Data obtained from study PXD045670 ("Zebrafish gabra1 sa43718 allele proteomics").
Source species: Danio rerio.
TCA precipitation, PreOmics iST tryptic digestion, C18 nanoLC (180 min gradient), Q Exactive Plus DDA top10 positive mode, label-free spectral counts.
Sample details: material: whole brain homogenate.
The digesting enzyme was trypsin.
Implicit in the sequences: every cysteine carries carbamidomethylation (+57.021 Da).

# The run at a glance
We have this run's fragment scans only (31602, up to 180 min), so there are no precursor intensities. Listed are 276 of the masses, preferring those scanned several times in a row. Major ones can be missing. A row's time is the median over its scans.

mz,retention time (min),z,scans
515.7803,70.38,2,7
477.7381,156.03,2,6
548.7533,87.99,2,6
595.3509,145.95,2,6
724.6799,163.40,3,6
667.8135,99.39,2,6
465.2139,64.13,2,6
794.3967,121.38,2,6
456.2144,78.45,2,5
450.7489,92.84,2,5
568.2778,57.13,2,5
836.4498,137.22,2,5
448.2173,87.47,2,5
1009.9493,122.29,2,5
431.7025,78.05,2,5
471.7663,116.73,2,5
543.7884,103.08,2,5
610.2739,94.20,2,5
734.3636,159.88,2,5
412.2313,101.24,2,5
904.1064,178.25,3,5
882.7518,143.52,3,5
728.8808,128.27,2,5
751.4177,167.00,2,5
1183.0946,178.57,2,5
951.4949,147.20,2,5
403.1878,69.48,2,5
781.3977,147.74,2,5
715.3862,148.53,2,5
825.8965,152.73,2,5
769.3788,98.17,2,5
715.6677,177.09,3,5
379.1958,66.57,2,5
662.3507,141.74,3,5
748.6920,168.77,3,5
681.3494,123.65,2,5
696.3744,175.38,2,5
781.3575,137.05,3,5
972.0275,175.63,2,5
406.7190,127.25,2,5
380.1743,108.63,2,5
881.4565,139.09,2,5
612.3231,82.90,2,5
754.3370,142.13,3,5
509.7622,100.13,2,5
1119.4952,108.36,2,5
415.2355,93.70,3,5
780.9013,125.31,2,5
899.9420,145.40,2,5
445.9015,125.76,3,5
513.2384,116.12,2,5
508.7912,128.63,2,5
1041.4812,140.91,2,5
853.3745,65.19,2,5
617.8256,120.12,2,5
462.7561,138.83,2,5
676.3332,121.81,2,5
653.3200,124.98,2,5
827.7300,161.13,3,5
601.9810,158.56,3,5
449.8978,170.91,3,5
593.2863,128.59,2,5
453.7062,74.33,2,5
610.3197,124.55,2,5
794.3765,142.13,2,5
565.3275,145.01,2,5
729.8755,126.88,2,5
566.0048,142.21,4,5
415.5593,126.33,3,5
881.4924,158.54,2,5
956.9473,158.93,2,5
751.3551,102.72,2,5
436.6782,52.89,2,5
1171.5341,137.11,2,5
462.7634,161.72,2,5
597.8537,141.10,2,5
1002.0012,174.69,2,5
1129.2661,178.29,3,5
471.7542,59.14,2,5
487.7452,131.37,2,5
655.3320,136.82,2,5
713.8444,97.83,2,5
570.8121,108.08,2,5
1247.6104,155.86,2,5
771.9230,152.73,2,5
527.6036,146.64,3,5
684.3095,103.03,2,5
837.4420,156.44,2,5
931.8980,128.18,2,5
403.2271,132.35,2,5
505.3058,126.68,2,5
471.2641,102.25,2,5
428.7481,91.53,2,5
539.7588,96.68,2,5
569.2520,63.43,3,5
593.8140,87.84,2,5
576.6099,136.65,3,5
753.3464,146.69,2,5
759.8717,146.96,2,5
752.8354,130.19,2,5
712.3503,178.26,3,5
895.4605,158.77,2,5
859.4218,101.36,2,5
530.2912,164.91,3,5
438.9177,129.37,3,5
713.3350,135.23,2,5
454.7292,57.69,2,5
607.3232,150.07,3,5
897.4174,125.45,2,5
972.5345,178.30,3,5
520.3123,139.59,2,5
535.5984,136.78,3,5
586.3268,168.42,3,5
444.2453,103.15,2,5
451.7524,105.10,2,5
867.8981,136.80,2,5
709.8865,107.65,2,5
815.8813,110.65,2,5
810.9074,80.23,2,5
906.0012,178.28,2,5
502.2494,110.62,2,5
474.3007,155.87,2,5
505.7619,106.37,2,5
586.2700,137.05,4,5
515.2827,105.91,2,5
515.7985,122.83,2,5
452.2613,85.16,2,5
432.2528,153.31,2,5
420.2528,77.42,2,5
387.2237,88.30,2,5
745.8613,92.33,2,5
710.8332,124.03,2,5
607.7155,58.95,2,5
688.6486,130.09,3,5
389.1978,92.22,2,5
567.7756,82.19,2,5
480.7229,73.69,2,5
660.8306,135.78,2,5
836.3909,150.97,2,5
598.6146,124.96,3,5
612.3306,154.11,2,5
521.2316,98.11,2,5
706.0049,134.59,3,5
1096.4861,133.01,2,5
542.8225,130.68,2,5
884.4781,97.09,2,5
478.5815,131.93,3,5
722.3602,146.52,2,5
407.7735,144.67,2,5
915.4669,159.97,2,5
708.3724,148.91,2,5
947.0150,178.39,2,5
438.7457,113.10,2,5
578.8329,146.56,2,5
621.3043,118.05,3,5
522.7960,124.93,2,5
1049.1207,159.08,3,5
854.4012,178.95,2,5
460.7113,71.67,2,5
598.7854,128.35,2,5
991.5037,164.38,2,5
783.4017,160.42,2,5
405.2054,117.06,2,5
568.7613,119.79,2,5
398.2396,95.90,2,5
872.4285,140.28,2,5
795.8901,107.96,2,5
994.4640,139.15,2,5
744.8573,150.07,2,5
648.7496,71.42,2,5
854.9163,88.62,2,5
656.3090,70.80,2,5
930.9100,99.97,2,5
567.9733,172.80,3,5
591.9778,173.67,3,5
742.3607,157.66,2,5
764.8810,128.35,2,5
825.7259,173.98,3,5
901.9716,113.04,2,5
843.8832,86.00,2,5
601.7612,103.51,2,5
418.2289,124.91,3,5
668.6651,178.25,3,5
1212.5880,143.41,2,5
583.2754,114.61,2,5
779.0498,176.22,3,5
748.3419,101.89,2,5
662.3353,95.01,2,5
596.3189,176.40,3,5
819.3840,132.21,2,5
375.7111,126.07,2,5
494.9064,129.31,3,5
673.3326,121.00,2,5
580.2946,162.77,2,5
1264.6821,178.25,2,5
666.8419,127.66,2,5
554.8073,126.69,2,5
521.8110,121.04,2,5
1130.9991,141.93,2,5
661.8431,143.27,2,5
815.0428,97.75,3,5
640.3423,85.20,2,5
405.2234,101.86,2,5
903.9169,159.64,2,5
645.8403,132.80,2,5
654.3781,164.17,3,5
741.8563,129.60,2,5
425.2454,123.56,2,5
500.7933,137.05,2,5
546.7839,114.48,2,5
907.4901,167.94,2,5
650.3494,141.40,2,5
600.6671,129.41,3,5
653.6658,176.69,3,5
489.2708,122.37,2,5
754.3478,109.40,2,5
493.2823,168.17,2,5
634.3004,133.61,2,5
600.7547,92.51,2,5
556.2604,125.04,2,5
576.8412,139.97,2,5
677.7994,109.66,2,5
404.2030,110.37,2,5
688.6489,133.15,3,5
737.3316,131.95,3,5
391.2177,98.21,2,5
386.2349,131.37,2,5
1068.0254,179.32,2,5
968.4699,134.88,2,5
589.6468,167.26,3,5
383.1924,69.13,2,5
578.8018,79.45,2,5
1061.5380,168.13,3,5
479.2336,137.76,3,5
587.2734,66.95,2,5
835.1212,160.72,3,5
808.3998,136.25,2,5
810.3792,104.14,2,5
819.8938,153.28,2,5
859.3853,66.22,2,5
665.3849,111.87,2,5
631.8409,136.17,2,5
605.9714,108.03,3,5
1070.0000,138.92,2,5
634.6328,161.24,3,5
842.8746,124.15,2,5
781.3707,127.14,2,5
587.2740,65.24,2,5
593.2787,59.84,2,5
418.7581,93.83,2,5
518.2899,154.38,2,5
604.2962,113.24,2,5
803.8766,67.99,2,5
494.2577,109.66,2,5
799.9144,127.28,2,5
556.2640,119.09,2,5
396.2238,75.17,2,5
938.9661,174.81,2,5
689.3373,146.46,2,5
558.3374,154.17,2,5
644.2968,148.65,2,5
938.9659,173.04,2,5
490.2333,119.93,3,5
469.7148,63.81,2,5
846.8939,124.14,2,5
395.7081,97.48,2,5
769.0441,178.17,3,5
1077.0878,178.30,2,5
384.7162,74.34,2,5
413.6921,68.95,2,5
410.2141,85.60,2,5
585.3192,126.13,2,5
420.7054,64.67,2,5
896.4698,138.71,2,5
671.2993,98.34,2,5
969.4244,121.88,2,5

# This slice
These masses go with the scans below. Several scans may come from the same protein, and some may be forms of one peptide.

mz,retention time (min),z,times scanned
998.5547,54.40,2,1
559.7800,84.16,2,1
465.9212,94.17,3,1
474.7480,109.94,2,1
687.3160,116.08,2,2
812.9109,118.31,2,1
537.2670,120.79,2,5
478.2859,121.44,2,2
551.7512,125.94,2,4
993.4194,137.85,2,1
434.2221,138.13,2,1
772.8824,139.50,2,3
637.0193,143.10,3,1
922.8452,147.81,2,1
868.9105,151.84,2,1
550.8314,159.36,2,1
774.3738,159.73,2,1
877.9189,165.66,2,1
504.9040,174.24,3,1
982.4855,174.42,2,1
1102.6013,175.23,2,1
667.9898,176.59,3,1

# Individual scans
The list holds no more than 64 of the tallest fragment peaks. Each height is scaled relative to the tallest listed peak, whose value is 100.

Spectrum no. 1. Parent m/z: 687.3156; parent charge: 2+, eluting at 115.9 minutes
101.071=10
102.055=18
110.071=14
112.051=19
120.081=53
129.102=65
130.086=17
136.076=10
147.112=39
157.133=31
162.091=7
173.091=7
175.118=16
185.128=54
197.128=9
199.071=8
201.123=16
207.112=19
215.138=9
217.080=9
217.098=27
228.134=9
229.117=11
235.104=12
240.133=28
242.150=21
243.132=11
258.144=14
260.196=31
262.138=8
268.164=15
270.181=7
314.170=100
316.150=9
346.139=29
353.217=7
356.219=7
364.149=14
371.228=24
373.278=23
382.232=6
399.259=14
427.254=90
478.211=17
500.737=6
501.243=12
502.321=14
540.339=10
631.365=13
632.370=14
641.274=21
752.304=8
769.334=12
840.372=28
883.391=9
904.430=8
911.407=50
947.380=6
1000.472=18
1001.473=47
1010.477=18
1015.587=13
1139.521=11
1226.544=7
Putative IDs:
* FSEVAAQYSEDK: confident, 99%
Peak identities:
147.112 y1 +K
262.138 y2 +D
478.211 y4 +SE
641.274 y5 +Y
769.334 y6 +Q
840.372 y7 +A
911.407 y8 +A
1010.477 y9 +V
1139.521 y10 +E
1226.544 y11 +S
235.104 b2 +FS
364.149 b3 +E
129.102 y1-H2O
130.086 y1-NH3
752.304 y6-NH3
217.098 b2-H2O
346.139 b3-H2O
207.112 a2
242.150 internal-VAA
316.150 internal-SEV
101.071 imm(Q)
102.055 imm(E)
120.081 imm(F)
136.076 imm(Y)

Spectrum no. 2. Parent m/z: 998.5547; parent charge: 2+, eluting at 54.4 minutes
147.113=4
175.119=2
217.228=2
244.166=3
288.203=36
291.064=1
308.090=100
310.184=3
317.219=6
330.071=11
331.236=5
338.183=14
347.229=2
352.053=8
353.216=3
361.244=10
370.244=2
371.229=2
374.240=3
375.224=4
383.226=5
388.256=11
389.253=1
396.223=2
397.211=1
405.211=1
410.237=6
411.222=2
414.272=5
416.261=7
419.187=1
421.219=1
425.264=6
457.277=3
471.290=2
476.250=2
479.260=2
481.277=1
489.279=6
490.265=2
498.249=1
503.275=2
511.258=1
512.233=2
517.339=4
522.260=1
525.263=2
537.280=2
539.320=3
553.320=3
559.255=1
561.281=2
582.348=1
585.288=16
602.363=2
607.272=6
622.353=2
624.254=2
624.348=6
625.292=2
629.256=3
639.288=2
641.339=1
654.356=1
Putative IDs:
* VPNDVVKPSAGGSLIHHLR: unlikely, 30%
Peak identities:
175.119 y1 +R
288.203 y2 +L
425.264 y3 +H
525.263 b5
624.348 b6 +V

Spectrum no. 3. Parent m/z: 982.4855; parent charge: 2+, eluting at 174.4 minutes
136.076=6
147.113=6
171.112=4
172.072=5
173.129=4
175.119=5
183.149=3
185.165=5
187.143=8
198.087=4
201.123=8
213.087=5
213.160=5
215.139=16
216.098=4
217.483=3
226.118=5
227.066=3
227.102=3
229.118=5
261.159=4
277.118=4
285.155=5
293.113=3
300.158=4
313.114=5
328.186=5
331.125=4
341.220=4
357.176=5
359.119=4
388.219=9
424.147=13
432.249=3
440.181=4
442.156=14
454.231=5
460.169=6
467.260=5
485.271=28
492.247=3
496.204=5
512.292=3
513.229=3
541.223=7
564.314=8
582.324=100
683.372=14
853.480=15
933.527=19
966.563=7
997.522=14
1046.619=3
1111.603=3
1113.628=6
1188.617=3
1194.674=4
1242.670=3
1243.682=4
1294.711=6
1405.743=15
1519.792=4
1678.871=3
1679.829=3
Putative IDs:
* EDNTVYEFLGLTPPPGSK: confident, 99%
Peak identities:
147.113 y1 +K
388.219 y4 +PGS
485.271 y5 +P
582.324 y6 +P
683.372 y7 +T
853.480 y9 +GL
966.563 y10 +L
1113.628 y11 +F
1242.670 y12 +E
1405.743 y13 +Y
359.119 b3 +EDN
460.169 b4 +T
467.260 y5-H2O
564.314 y6-H2O
227.066 b2-H2O
442.156 b4-H2O
541.223 b5-H2O
331.125 a3
171.112 internal-LG
173.129 internal-TV-CO
187.143 internal-LT-CO
198.087 internal-NT-H2O
201.123 internal-TV
215.139 internal-LT
216.098 internal-NT
261.159 internal-FL
277.118 internal-EF
293.113 internal-YE
440.181 internal-YEF
136.076 imm(Y)
1243.682 y12+i

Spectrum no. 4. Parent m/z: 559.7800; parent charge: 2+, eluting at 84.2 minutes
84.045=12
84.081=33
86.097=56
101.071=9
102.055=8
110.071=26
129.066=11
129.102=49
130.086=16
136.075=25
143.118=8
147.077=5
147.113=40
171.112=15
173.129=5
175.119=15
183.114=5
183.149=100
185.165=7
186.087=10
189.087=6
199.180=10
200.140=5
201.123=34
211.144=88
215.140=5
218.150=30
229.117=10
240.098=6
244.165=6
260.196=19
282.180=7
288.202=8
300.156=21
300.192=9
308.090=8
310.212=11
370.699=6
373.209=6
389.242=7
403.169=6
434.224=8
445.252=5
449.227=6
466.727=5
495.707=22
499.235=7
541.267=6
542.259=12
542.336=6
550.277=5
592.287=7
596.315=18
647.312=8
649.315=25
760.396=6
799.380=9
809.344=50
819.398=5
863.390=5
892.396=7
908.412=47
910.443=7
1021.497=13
Putative IDs:
* PLVCGGTSEAK: confident, 99%
Peak identities:
147.113 y1 +K
218.150 y2 +A
434.224 y4 +SE
592.287 y6 +GT
649.315 y7 +G
809.344 y8 +C
908.412 y9 +V
1021.497 y10 +L
211.144 b2 +PL
310.212 b3 +V
129.102 y1-H2O
130.086 y1-NH3
200.140 y2-H2O
201.123 y2-NH3
183.149 a2
189.087 internal-TS
84.045 imm(E-H2O)
84.081 imm(K-NH3)
86.097 imm(L/I)
102.055 imm(E)

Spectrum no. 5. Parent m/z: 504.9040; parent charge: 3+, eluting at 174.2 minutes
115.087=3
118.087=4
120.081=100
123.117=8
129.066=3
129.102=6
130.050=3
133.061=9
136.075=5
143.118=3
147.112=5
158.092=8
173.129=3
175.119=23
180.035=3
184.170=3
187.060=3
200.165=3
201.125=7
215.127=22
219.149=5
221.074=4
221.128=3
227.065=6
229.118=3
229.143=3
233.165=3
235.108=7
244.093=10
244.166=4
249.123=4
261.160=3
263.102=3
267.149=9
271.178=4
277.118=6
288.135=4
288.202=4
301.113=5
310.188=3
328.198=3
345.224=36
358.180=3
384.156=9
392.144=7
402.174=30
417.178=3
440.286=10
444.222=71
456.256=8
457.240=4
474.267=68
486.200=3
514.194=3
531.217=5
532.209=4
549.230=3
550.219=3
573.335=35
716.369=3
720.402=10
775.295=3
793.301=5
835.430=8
Putative IDs:
* DQGTFEDFVEGLR: confident, 99%
Peak identities:
175.119 y1 +R
288.202 y2 +L
345.224 y3 +G
474.267 y4 +E
573.335 y5 +V
720.402 y6 +F
835.430 y7 +D
244.093 b2 +DQ
301.113 b3 +G
549.230 b5 +TF
793.301 b7 +ED
158.092 y1-NH3
271.178 y2-NH3
328.198 y3-NH3
456.256 y4-H2O
457.240 y4-NH3
227.065 b2-NH3
531.217 b5-H2O
532.209 b5-NH3
775.295 b7-H2O
221.128 internal-TF-CO
229.118 internal-VE
235.108 internal-DF-CO
249.123 internal-TF
263.102 internal-DF
277.118 internal-FE
392.144 internal-FED
120.081 imm(F)

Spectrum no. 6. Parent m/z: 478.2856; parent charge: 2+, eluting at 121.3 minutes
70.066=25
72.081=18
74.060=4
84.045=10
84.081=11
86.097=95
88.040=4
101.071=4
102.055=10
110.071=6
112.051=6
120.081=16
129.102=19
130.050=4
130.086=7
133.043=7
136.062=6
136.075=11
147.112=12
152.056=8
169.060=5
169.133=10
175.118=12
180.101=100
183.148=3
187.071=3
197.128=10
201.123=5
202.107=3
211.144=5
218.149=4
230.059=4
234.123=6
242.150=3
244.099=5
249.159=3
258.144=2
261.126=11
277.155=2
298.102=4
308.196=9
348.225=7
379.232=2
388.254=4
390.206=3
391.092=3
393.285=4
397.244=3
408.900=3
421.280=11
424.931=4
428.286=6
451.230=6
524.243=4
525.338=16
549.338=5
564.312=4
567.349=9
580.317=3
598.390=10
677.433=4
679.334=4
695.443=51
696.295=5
Putative IDs:
* LM(+15.99)PPLIQK: confident, 99%
Peak identities:
147.112 y1 +K
388.254 y3 +IQ
598.390 y5 +PL
695.443 y6 +P
348.225 y6^2
261.126 b2 +LM(+15.99)
129.102 y1-H2O
130.086 y1-NH3
258.144 y2-NH3
197.128 b2-CH4SO
308.196 internal-PPL
421.280 internal-PPLI
549.338 internal-PPLIQ
70.066 imm(P)
84.045 imm(Q-NH3)
84.081 imm(K-NH3)
86.097 imm(L/I)
101.071 imm(Q)

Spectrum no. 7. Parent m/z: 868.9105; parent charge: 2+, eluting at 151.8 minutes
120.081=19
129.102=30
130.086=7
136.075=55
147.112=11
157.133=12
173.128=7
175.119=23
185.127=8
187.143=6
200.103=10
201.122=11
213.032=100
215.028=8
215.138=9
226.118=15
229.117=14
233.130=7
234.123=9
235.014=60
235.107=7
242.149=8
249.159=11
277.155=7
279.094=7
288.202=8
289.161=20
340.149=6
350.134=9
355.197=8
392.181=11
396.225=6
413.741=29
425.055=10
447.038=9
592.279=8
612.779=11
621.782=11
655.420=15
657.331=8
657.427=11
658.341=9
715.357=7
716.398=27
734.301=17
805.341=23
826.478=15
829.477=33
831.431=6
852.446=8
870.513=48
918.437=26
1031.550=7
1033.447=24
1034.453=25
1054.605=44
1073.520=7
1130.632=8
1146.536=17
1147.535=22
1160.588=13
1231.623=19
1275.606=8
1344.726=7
Putative IDs:
* IDYAQLDIASNEDNR: confident, 99%
Peak identities:
175.119 y1 +R
289.161 y2 +N
734.301 y6
805.341 y7 +A
1033.447 y9 +DI
1146.536 y10 +L
229.117 b2 +ID
392.181 b3 +Y
1073.520 b10-NH3
201.122 a2
350.134 internal-DYA
136.075 imm(Y)
1034.453 y9+i
1147.535 y10+i

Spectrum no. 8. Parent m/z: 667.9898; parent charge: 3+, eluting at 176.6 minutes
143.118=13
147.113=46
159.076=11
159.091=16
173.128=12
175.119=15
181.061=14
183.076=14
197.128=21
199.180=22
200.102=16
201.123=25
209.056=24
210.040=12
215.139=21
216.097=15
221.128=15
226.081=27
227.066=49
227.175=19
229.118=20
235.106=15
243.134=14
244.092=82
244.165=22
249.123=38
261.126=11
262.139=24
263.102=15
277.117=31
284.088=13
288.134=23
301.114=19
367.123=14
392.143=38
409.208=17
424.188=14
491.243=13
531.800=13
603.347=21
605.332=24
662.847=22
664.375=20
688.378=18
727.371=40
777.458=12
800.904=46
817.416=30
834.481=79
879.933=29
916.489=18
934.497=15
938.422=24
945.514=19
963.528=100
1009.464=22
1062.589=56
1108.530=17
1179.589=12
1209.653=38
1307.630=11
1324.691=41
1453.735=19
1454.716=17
Relative to scan 5, the neutral mass is about 489.26 Da heavier. The peaks in common include scan 5's b2 and b3. Shifted by that mass: that scan's y1 to 664.375 (y5 here), y2 to 777.458 (y6 here), y3 to 834.481 (y7 here), y4 to 963.528 (y8 here), y5 to 1062.589 (y9 here).
Putative IDs:
* DQGTFEDFVEGLRVFDK: confident, 99%
Peak identities:
147.113 y1 +K
262.139 y2 +D
409.208 y3 +F
664.375 y5 +RV
777.458 y6 +L
834.481 y7 +G
963.528 y8 +E
1062.589 y9 +V
531.800 y9^2
1209.653 y10 +F
605.332 y10^2
1324.691 y11 +D
662.847 y11^2
1453.735 y12 +E
727.371 y12^2
800.904 y13^2 +F
879.933 y15^2 +GT
244.092 b2 +DQ
301.114 b3 +G
491.243 y4-NH3
945.514 y8-H2O
226.081 b2-H2O
227.066 b2-NH3
284.088 b3-NH3
216.097 a2
159.076 internal-GT
201.123 internal-VE-CO
221.128 internal-TF-CO
229.118 internal-VE
235.106 internal-DF-CO
249.123 internal-TF
263.102 internal-DF
277.117 internal-FE
392.143 internal-FED

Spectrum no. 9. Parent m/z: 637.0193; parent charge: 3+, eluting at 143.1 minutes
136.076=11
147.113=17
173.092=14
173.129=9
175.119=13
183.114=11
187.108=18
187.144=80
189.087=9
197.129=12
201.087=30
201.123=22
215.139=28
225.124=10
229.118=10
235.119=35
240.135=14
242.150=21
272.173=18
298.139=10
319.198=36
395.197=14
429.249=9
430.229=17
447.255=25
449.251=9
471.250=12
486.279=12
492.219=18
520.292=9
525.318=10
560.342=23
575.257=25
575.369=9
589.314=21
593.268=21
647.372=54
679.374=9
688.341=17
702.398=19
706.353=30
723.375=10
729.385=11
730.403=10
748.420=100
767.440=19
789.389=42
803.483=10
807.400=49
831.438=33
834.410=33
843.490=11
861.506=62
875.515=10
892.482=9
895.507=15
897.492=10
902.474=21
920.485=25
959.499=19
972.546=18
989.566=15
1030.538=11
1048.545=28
Putative IDs:
* TLPHAGETLQLTSIQTAK: confident, 99%
Peak identities:
147.113 y1 +K
319.198 y3 +TA
447.255 y4 +Q
560.342 y5 +I
647.372 y6 +S
748.420 y7 +T
861.506 y8 +L
989.566 y9 +Q
215.139 b2 +TL
449.251 b4 +PH
520.292 b5 +A
706.353 b7 +GE
807.400 b8 +T
920.485 b9 +L
1048.545 b10 +Q
201.123 y2-NH3
429.249 y4-H2O
430.229 y4-NH3
730.403 y7-H2O
843.490 y8-H2O
972.546 y9-NH3
486.279 y9-H2O^2
197.129 b2-H2O
688.341 b7-H2O
789.389 b8-H2O
395.197 b8-H2O^2
902.474 b9-H2O
1030.538 b10-H2O
187.144 a2
173.092 internal-TA
189.087 internal-TS
235.119 internal-PH
242.150 internal-LQ
492.219 internal-PHAGE
593.268 internal-PHAGET

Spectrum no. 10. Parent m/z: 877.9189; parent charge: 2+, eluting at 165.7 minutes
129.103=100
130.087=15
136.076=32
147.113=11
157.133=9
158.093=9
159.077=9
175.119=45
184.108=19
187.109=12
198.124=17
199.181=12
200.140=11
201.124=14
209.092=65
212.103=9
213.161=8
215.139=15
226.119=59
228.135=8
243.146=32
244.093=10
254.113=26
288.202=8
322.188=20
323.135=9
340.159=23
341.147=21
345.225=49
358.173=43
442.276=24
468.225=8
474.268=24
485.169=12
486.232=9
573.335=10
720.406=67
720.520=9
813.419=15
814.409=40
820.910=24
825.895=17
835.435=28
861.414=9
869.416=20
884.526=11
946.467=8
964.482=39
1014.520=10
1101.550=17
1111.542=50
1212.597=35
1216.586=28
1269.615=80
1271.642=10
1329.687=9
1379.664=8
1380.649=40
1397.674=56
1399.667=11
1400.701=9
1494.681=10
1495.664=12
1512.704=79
Compared with scan 5, this peptide measures about 242.13 Da heavier. The peaks in common include scan 5's y1, y2, y3, y4, y5, y6 and y7. Moved by the same mass: scan 5's b2 to 486.232 (b4 here).
Putative IDs:
* NKDQGTFEDFVEGLR: confident, 99%
Peak identities:
175.119 y1 +R
288.202 y2 +L
345.225 y3 +G
474.268 y4 +E
573.335 y5 +V
720.406 y6 +F
835.435 y7 +D
964.482 y8 +E
1111.542 y9 +F
1212.597 y10 +T
1269.615 y11 +G
1397.674 y12 +Q
1512.704 y13 +D
820.910 y14^2 +K
243.146 b2 +NK
358.173 b3 +D
486.232 b4 +Q
158.093 y1-NH3
946.467 y8-H2O
1379.664 y12-H2O
1380.649 y12-NH3
1494.681 y13-H2O
1495.664 y13-NH3
226.119 b2-NH3
340.159 b3-H2O
341.147 b3-NH3
468.225 b4-H2O
869.416 prec-NH3^2
159.077 internal-GT
244.093 internal-DQ

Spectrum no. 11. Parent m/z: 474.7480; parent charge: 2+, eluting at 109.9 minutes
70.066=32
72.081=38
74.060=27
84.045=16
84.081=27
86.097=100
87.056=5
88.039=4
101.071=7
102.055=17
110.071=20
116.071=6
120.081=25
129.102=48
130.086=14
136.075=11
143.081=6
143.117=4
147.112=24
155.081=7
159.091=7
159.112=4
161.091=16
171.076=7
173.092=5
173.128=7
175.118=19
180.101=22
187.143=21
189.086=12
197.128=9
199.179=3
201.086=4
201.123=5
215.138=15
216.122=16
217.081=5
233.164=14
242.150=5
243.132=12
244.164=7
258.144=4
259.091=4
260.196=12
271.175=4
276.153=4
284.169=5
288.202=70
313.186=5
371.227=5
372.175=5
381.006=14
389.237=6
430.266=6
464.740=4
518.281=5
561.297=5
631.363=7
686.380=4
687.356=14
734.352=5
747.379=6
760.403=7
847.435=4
Putative IDs:
* TSELEELK: confident, 99%
Peak identities:
147.112 y1 +K
260.196 y2 +L
389.237 y3 +E
518.281 y4 +E
631.363 y5 +L
760.403 y6 +E
847.435 y7 +S
189.086 b2 +TS
129.102 y1-H2O
130.086 y1-NH3
371.227 y3-H2O
171.076 b2-H2O
74.060 a1
161.091 a2
372.175 internal-ELE
84.045 imm(E-H2O)
84.081 imm(K-NH3)
86.097 imm(L/I)
102.055 imm(E)

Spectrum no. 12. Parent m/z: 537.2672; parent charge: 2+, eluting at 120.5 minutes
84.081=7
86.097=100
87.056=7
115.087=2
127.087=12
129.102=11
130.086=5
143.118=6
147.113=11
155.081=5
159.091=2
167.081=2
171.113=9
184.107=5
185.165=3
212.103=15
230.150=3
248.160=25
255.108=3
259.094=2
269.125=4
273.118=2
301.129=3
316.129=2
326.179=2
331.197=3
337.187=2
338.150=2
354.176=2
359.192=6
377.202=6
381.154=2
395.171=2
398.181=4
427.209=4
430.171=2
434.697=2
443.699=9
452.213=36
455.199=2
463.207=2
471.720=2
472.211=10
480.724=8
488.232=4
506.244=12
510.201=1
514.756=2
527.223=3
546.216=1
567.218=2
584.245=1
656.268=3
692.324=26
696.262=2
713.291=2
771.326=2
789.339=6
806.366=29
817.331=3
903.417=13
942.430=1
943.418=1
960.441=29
Putative IDs:
* LGPNDSDTVR: probable, 90%
Peak identities:
692.324 y6
806.366 y7 +N
903.417 y8 +P
452.213 y8^2
960.441 y9 +G
480.724 y9^2
171.113 b2 +LG
338.150 y6-NH3^2
789.339 y7-NH3
395.171 y7-NH3^2
443.699 y8-NH3^2
942.430 y9-H2O
943.418 y9-NH3
471.720 y9-H2O^2
472.211 y9-NH3^2
143.118 a2
127.087 internal-GP-CO
155.081 internal-GP
184.107 internal-PN-CO
212.103 internal-PN
269.125 internal-GPN
86.097 imm(L/I)
87.056 imm(N)

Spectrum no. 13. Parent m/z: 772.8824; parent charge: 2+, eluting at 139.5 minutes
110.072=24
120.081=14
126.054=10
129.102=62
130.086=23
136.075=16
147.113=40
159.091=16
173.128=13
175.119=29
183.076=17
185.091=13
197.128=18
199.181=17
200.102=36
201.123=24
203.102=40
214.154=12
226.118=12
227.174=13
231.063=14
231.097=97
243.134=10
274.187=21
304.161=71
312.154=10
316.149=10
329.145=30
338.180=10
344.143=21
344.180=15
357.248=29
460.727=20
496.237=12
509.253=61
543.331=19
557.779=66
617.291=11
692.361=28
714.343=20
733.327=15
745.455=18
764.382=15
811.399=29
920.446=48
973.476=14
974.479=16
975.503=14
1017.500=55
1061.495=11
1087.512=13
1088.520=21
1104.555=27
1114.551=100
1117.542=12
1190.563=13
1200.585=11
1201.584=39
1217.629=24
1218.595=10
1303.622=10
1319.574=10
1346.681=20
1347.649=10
Putative IDs:
* TELSPPPQYIDER: confident, 99%
Peak identities:
175.119 y1 +R
304.161 y2 +E
920.446 y7
460.727 y7^2
1017.500 y8 +P
509.253 y8^2
1114.551 y9 +P
557.779 y9^2
1201.584 y10 +S
231.097 b2 +TE
344.180 b3 +L
203.102 a2
173.128 internal-LS-CO
185.091 internal-SP
201.123 internal-LS
226.118 internal-PQ
243.134 internal-EL
617.291 internal-PQYID
714.343 internal-PPQYID
136.075 imm(Y)

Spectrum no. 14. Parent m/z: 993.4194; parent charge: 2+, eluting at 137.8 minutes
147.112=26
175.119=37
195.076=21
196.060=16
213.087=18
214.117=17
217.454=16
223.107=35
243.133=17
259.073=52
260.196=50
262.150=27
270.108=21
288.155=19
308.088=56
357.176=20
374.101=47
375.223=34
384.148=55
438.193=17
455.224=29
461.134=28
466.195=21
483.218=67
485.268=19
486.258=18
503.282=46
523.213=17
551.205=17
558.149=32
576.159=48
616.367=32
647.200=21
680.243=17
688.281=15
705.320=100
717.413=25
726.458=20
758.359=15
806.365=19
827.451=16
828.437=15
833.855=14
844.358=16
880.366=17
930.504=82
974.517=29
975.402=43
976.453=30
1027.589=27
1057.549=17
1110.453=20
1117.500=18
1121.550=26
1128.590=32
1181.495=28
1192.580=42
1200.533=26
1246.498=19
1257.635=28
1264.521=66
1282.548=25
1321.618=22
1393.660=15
Putative IDs:
* EM(+15.99)DSDAEAM(+15.99)EQTIQDLK: confident, 99%
Peak identities:
147.112 y1 +K
260.196 y2 +L
375.223 y3 +D
503.282 y4 +Q
616.367 y5 +I
717.413 y6 +T
974.517 y8 +EQ
1121.550 y9 +M(+15.99)
1192.580 y10 +A
1321.618 y11 +E
485.268 y4-H2O
486.258 y4-NH3
828.437 y7-NH3
1057.549 y9-CH4SO
1128.590 y10-CH4SO
1257.635 y11-CH4SO
213.087 b2-CH4SO
259.073 b2-H2O
374.101 b3-H2O
461.134 b4-H2O
576.159 b5-H2O
647.200 b6-H2O
357.176 internal-IQD

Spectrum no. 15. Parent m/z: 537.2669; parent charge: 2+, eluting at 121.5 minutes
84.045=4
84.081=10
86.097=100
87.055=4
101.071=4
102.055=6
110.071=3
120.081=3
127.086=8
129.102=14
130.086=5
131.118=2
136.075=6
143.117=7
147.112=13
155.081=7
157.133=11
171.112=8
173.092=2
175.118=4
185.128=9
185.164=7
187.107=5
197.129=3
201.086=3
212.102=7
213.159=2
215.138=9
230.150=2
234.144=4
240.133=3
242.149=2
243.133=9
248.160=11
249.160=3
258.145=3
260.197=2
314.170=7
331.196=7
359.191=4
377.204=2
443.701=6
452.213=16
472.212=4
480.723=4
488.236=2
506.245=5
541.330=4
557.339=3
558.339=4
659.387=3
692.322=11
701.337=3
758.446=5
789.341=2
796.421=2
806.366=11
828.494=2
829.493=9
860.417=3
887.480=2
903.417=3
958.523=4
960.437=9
Same precursor as scan 12. The peaks in common include scan 12's b2, y6, y7, y8, y8^2, y9 and y9^2.
Putative IDs:
* LGPNDSDTVR: confident, 99%
Peak identities:
175.118 y1 +R
692.322 y6
806.366 y7 +N
903.417 y8 +P
452.213 y8^2
960.437 y9 +G
480.723 y9^2
171.112 b2 +LG
789.341 y7-NH3
443.701 y8-NH3^2
472.212 y9-NH3^2
143.117 a2
127.086 internal-GP-CO
155.081 internal-GP
212.102 internal-PN
86.097 imm(L/I)
87.055 imm(N)

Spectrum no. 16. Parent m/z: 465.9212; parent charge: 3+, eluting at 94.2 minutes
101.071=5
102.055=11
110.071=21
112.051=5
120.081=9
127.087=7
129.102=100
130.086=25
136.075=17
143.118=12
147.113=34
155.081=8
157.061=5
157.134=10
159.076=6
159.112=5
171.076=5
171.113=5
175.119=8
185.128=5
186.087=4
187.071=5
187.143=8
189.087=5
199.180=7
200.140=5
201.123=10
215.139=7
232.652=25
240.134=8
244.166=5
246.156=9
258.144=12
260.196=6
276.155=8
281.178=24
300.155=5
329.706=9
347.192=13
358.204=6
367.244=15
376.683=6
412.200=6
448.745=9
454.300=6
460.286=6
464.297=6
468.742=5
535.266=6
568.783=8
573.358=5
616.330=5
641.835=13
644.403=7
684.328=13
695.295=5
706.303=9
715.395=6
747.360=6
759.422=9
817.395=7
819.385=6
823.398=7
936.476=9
Putative IDs:
* LKEEHDALLAEK: confident, 99%
Peak identities:
147.113 y1 +K
276.155 y2 +E
347.192 y3 +A
573.358 y5 +LL
644.403 y6 +A
759.422 y7 +D
448.745 y8^2 +H
641.835 y11^2 +KEE
376.683 b6^2
823.398 b7 +A
412.200 b7^2
936.476 b8 +L
468.742 b8^2
129.102 y1-H2O
130.086 y1-NH3
258.144 y2-H2O
568.783 y10-H2O^2
300.155 internal-DAL
102.055 imm(E)
110.071 imm(H)

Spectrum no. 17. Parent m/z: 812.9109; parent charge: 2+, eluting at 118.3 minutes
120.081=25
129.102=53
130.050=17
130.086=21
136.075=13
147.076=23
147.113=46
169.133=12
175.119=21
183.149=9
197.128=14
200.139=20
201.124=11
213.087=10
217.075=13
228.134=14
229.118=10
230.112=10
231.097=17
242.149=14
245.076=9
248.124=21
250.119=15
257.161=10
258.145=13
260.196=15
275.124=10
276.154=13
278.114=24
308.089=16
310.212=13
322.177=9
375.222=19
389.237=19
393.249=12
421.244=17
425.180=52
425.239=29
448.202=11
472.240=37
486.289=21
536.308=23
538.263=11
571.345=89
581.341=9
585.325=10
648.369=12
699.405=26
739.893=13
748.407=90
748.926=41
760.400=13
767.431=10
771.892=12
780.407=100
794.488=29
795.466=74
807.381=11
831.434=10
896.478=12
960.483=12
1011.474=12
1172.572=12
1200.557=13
Putative IDs:
* KASNRSADCVFIEK: probable, 90%
Peak identities:
147.113 y1 +K
276.154 y2 +E
389.237 y3 +I
536.308 y4 +F
200.139 b2 +KA
129.102 y1-H2O
130.086 y1-NH3
258.145 y2-H2O
120.081 imm(F)

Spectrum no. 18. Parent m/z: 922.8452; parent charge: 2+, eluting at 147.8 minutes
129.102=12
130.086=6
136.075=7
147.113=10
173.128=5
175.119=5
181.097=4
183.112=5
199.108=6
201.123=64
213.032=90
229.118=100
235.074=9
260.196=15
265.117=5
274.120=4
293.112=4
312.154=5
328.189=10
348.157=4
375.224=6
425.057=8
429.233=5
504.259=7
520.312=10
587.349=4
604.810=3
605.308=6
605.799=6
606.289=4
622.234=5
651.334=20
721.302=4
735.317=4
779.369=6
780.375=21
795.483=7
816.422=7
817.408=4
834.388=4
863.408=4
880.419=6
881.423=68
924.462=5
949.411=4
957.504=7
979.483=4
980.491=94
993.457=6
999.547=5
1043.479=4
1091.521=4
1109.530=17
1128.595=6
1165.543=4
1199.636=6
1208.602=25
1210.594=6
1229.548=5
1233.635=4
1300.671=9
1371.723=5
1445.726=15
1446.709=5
Putative IDs: no reliable match

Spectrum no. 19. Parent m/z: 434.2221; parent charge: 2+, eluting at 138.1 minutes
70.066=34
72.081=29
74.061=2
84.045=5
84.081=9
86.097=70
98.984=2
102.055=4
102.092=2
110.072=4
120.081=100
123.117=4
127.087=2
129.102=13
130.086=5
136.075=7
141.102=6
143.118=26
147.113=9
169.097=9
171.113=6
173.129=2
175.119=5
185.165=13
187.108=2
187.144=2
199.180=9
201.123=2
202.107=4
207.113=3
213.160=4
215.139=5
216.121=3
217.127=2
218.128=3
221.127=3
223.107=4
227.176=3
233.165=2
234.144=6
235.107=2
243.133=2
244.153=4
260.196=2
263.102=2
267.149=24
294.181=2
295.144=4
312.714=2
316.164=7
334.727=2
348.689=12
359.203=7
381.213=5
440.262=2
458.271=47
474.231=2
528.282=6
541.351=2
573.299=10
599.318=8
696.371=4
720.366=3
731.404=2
Putative IDs:
* FFDPSRV: probable, 95%
Peak identities:
458.271 y4
573.299 y5 +D
720.366 y6 +F
295.144 b2 +FF
440.262 y4-H2O
221.127 y4-NH3^2
267.149 a2
235.107 internal-FD-CO
263.102 internal-FD
70.066 imm(P)
72.081 imm(V)
120.081 imm(F)

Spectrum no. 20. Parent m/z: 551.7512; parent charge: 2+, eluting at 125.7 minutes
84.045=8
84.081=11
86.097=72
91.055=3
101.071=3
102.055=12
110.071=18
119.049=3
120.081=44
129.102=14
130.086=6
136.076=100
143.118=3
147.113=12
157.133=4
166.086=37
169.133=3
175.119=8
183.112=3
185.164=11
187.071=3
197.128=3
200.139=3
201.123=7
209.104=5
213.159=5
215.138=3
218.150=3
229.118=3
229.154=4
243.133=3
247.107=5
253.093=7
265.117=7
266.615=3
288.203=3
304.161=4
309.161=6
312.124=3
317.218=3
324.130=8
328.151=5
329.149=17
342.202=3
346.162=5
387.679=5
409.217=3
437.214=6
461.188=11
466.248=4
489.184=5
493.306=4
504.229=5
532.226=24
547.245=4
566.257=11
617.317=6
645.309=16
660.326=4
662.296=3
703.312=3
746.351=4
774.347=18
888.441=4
Putative IDs:
* AHHDAIEYF: confident, 99%
Peak identities:
166.086 y1 +F
329.149 y2 +Y
209.104 b2 +AH
346.162 b3 +H
461.188 b4 +D
532.226 b5 +A
266.615 b5^2
645.309 b6 +I
774.347 b7 +E
387.679 b7^2
328.151 b3-H2O
504.229 a5
617.317 a6
746.351 a7
187.071 internal-DA
215.138 internal-IE-CO
243.133 internal-IE
253.093 internal-HD
324.130 internal-HDA
437.214 internal-HDAI
84.045 imm(E-H2O)
86.097 imm(L/I)
102.055 imm(E)
110.071 imm(H)
120.081 imm(F)
136.076 imm(Y)

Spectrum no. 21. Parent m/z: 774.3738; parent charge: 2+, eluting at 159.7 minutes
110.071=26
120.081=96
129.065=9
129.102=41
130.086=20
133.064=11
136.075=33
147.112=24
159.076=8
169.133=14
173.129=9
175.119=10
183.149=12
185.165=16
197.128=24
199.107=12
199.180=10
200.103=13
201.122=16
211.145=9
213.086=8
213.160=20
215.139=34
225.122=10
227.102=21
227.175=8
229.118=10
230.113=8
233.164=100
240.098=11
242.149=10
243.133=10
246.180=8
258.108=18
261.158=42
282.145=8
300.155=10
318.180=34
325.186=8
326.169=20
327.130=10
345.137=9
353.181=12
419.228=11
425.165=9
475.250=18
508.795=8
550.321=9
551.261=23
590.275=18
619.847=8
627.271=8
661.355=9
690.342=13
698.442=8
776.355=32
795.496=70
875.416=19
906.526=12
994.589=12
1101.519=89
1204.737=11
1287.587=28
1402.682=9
Putative IDs:
* FLGEPEVWDQAEK: confident, 99%
Peak identities:
147.112 y1 +K
475.250 y4 +QAE
590.275 y5 +D
776.355 y6 +W
875.416 y7 +V
1101.519 y9 +PE
551.261 y9^2
1287.587 y11 +GE
261.158 b2 +FL
318.180 b3 +G
129.102 y1-H2O
130.086 y1-NH3
233.164 a2
199.107 internal-EP-CO
200.103 internal-QA
201.122 internal-EV-CO
227.102 internal-EP
229.118 internal-EV
282.145 internal-LGE-H2O
300.155 internal-LGE
326.169 internal-PEV
627.271 internal-PEVWD
120.081 imm(F)
Apparently also in the isolation window: QESPLAQPPLLEVK, charge 2, m/z 774.94; its peaks: y2 246.180, b2 258.108, b3 345.137, y6 698.442, y7 795.496, y9 994.589

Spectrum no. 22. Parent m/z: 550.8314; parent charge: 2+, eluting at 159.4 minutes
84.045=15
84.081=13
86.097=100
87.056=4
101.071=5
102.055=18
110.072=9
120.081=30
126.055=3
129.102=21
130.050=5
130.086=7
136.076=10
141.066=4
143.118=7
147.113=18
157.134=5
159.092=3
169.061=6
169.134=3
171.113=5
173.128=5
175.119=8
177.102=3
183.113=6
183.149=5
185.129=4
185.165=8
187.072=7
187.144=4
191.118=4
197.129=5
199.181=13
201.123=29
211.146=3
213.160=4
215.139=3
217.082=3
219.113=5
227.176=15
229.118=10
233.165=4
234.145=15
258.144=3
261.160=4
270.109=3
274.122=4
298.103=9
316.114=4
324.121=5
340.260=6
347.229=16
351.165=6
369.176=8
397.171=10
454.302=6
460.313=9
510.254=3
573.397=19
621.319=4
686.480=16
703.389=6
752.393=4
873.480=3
Putative IDs:
* EGEVILILSK: confident, 99%
Peak identities:
147.113 y1 +K
234.145 y2 +S
347.229 y3 +L
460.313 y4 +I
573.397 y5 +L
686.480 y6 +I
187.072 b2 +EG
316.114 b3 +E
129.102 y1-H2O
130.086 y1-NH3
169.061 b2-H2O
298.103 b3-H2O
397.171 b4-H2O
510.254 b5-H2O
102.055 a1
173.128 internal-LS-CO
183.113 internal-LS-H2O
185.165 internal-VI-CO
199.181 internal-IL-CO
201.123 internal-LS
213.160 internal-VI
227.176 internal-IL
229.118 internal-EV
340.260 internal-ILI
84.045 imm(E-H2O)
84.081 imm(K-NH3)
86.097 imm(L/I)

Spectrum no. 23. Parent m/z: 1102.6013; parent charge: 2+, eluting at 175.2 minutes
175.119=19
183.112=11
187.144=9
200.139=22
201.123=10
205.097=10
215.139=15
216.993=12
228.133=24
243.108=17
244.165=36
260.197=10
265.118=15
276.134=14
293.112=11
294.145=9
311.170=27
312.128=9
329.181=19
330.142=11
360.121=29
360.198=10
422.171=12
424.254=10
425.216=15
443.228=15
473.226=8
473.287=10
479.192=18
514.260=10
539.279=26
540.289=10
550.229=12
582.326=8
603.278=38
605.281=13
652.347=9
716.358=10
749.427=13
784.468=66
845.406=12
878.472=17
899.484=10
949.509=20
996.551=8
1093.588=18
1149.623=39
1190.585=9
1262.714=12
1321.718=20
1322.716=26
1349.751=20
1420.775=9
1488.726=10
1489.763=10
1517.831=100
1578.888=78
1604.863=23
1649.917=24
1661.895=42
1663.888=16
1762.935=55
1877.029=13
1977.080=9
Putative IDs:
* QVTITGSPASISLAEYLINAR: probable, 95%
Peak identities:
175.119 y1 +R
360.198 y3 +NA
473.287 y4 +I
749.427 y6 +YL
878.472 y7 +E
949.509 y8 +A
1149.623 y10 +SL
1262.714 y11 +I
1349.751 y12 +S
1420.775 y13 +A
1517.831 y14 +P
1604.863 y15 +S
1661.895 y16 +G
1762.935 y17 +T
1977.080 y19 +TI
228.133 b2 +QV
329.181 b3 +T
311.170 b3-H2O
424.254 b4-H2O
582.326 b6-H2O
200.139 a2
1093.588 prec-H2O^2
183.112 internal-VT-H2O
187.144 internal-TI-CO
201.123 internal-VT
215.139 internal-TI
265.118 internal-EY-CO
293.112 internal-EY

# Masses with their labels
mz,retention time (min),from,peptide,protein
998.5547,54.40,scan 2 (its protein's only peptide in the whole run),VPNDVVKPSAGGSLIHHLR (only a guess),"tnfaip3, if the peptide is right (rests on one peptide)"
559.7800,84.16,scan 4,PLVCGGTSEAK,cst14a.2
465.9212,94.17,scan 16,LKEEHDALLAEK,tars1
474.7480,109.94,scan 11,TSELEELK,cd2ap
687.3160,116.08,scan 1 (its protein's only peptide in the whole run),FSEVAAQYSEDK,pin4 (rests on one peptide)
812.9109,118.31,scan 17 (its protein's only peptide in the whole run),KASNRSADCVFIEK,fgf18a (rests on one peptide)
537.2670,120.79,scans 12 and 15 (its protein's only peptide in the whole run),LGPNDSDTVR,smurf2 (rests on one peptide)
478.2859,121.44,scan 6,LM(+15.99)PPLIQK,tnpo1
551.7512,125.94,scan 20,AHHDAIEYF,cst14a.2
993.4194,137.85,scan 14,EM(+15.99)DSDAEAM(+15.99)EQTIQDLK,appl1
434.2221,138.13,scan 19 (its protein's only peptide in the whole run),FFDPSRV,mrpl16 (rests on one peptide)
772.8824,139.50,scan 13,TELSPPPQYIDER,tars1
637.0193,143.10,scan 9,TLPHAGETLQLTSIQTAK,cst14a.2
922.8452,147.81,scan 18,unknown,-
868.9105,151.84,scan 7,IDYAQLDIASNEDNR,sh3bgr
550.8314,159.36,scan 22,EGEVILILSK,cd2ap
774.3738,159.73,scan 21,FLGEPEVWDQAEK,tars1
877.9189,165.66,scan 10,NKDQGTFEDFVEGLR,wu:fa98e09
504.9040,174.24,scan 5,DQGTFEDFVEGLR,wu:fa98e09
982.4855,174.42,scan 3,EDNTVYEFLGLTPPPGSK,sh3bgr
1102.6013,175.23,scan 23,QVTITGSPASISLAEYLINAR,pcbp2
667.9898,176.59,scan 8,DQGTFEDFVEGLRVFDK,wu:fa98e09

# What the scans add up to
- Scans 3 and 7: 2 peptides of SH3 domain-binding glutamic acid-rich protein isoform X1 (sh3bgr, A0A8M2BH31). These scans cover residues 32-46 and 87-104 of its 230 residues.
- Scans 4, 9 and 20: 3 peptides of Cystatin-B (cst14a.2, A7MCL7). These scans cover residues 2-12 and 74-100 of its 100 residues.
- Scans 5, 8 and 10: 3 peptides of Uncharacterized protein isoform X1 (wu:fa98e09, A0A8M9PKL9). These scans cover residues 138-156 of its 209 residues.
- Scans 11 and 22: 2 peptides of CD2-associated protein (cd2ap, F1R1N9). These scans cover residues 306-315 and 597-604 of its 657 residues.
- Scans 13, 16 and 21: 3 peptides of threonine--tRNA ligase (tars1, A8KC60). These scans cover residues 40-52, 59-70 and 500-512 of its 718 residues.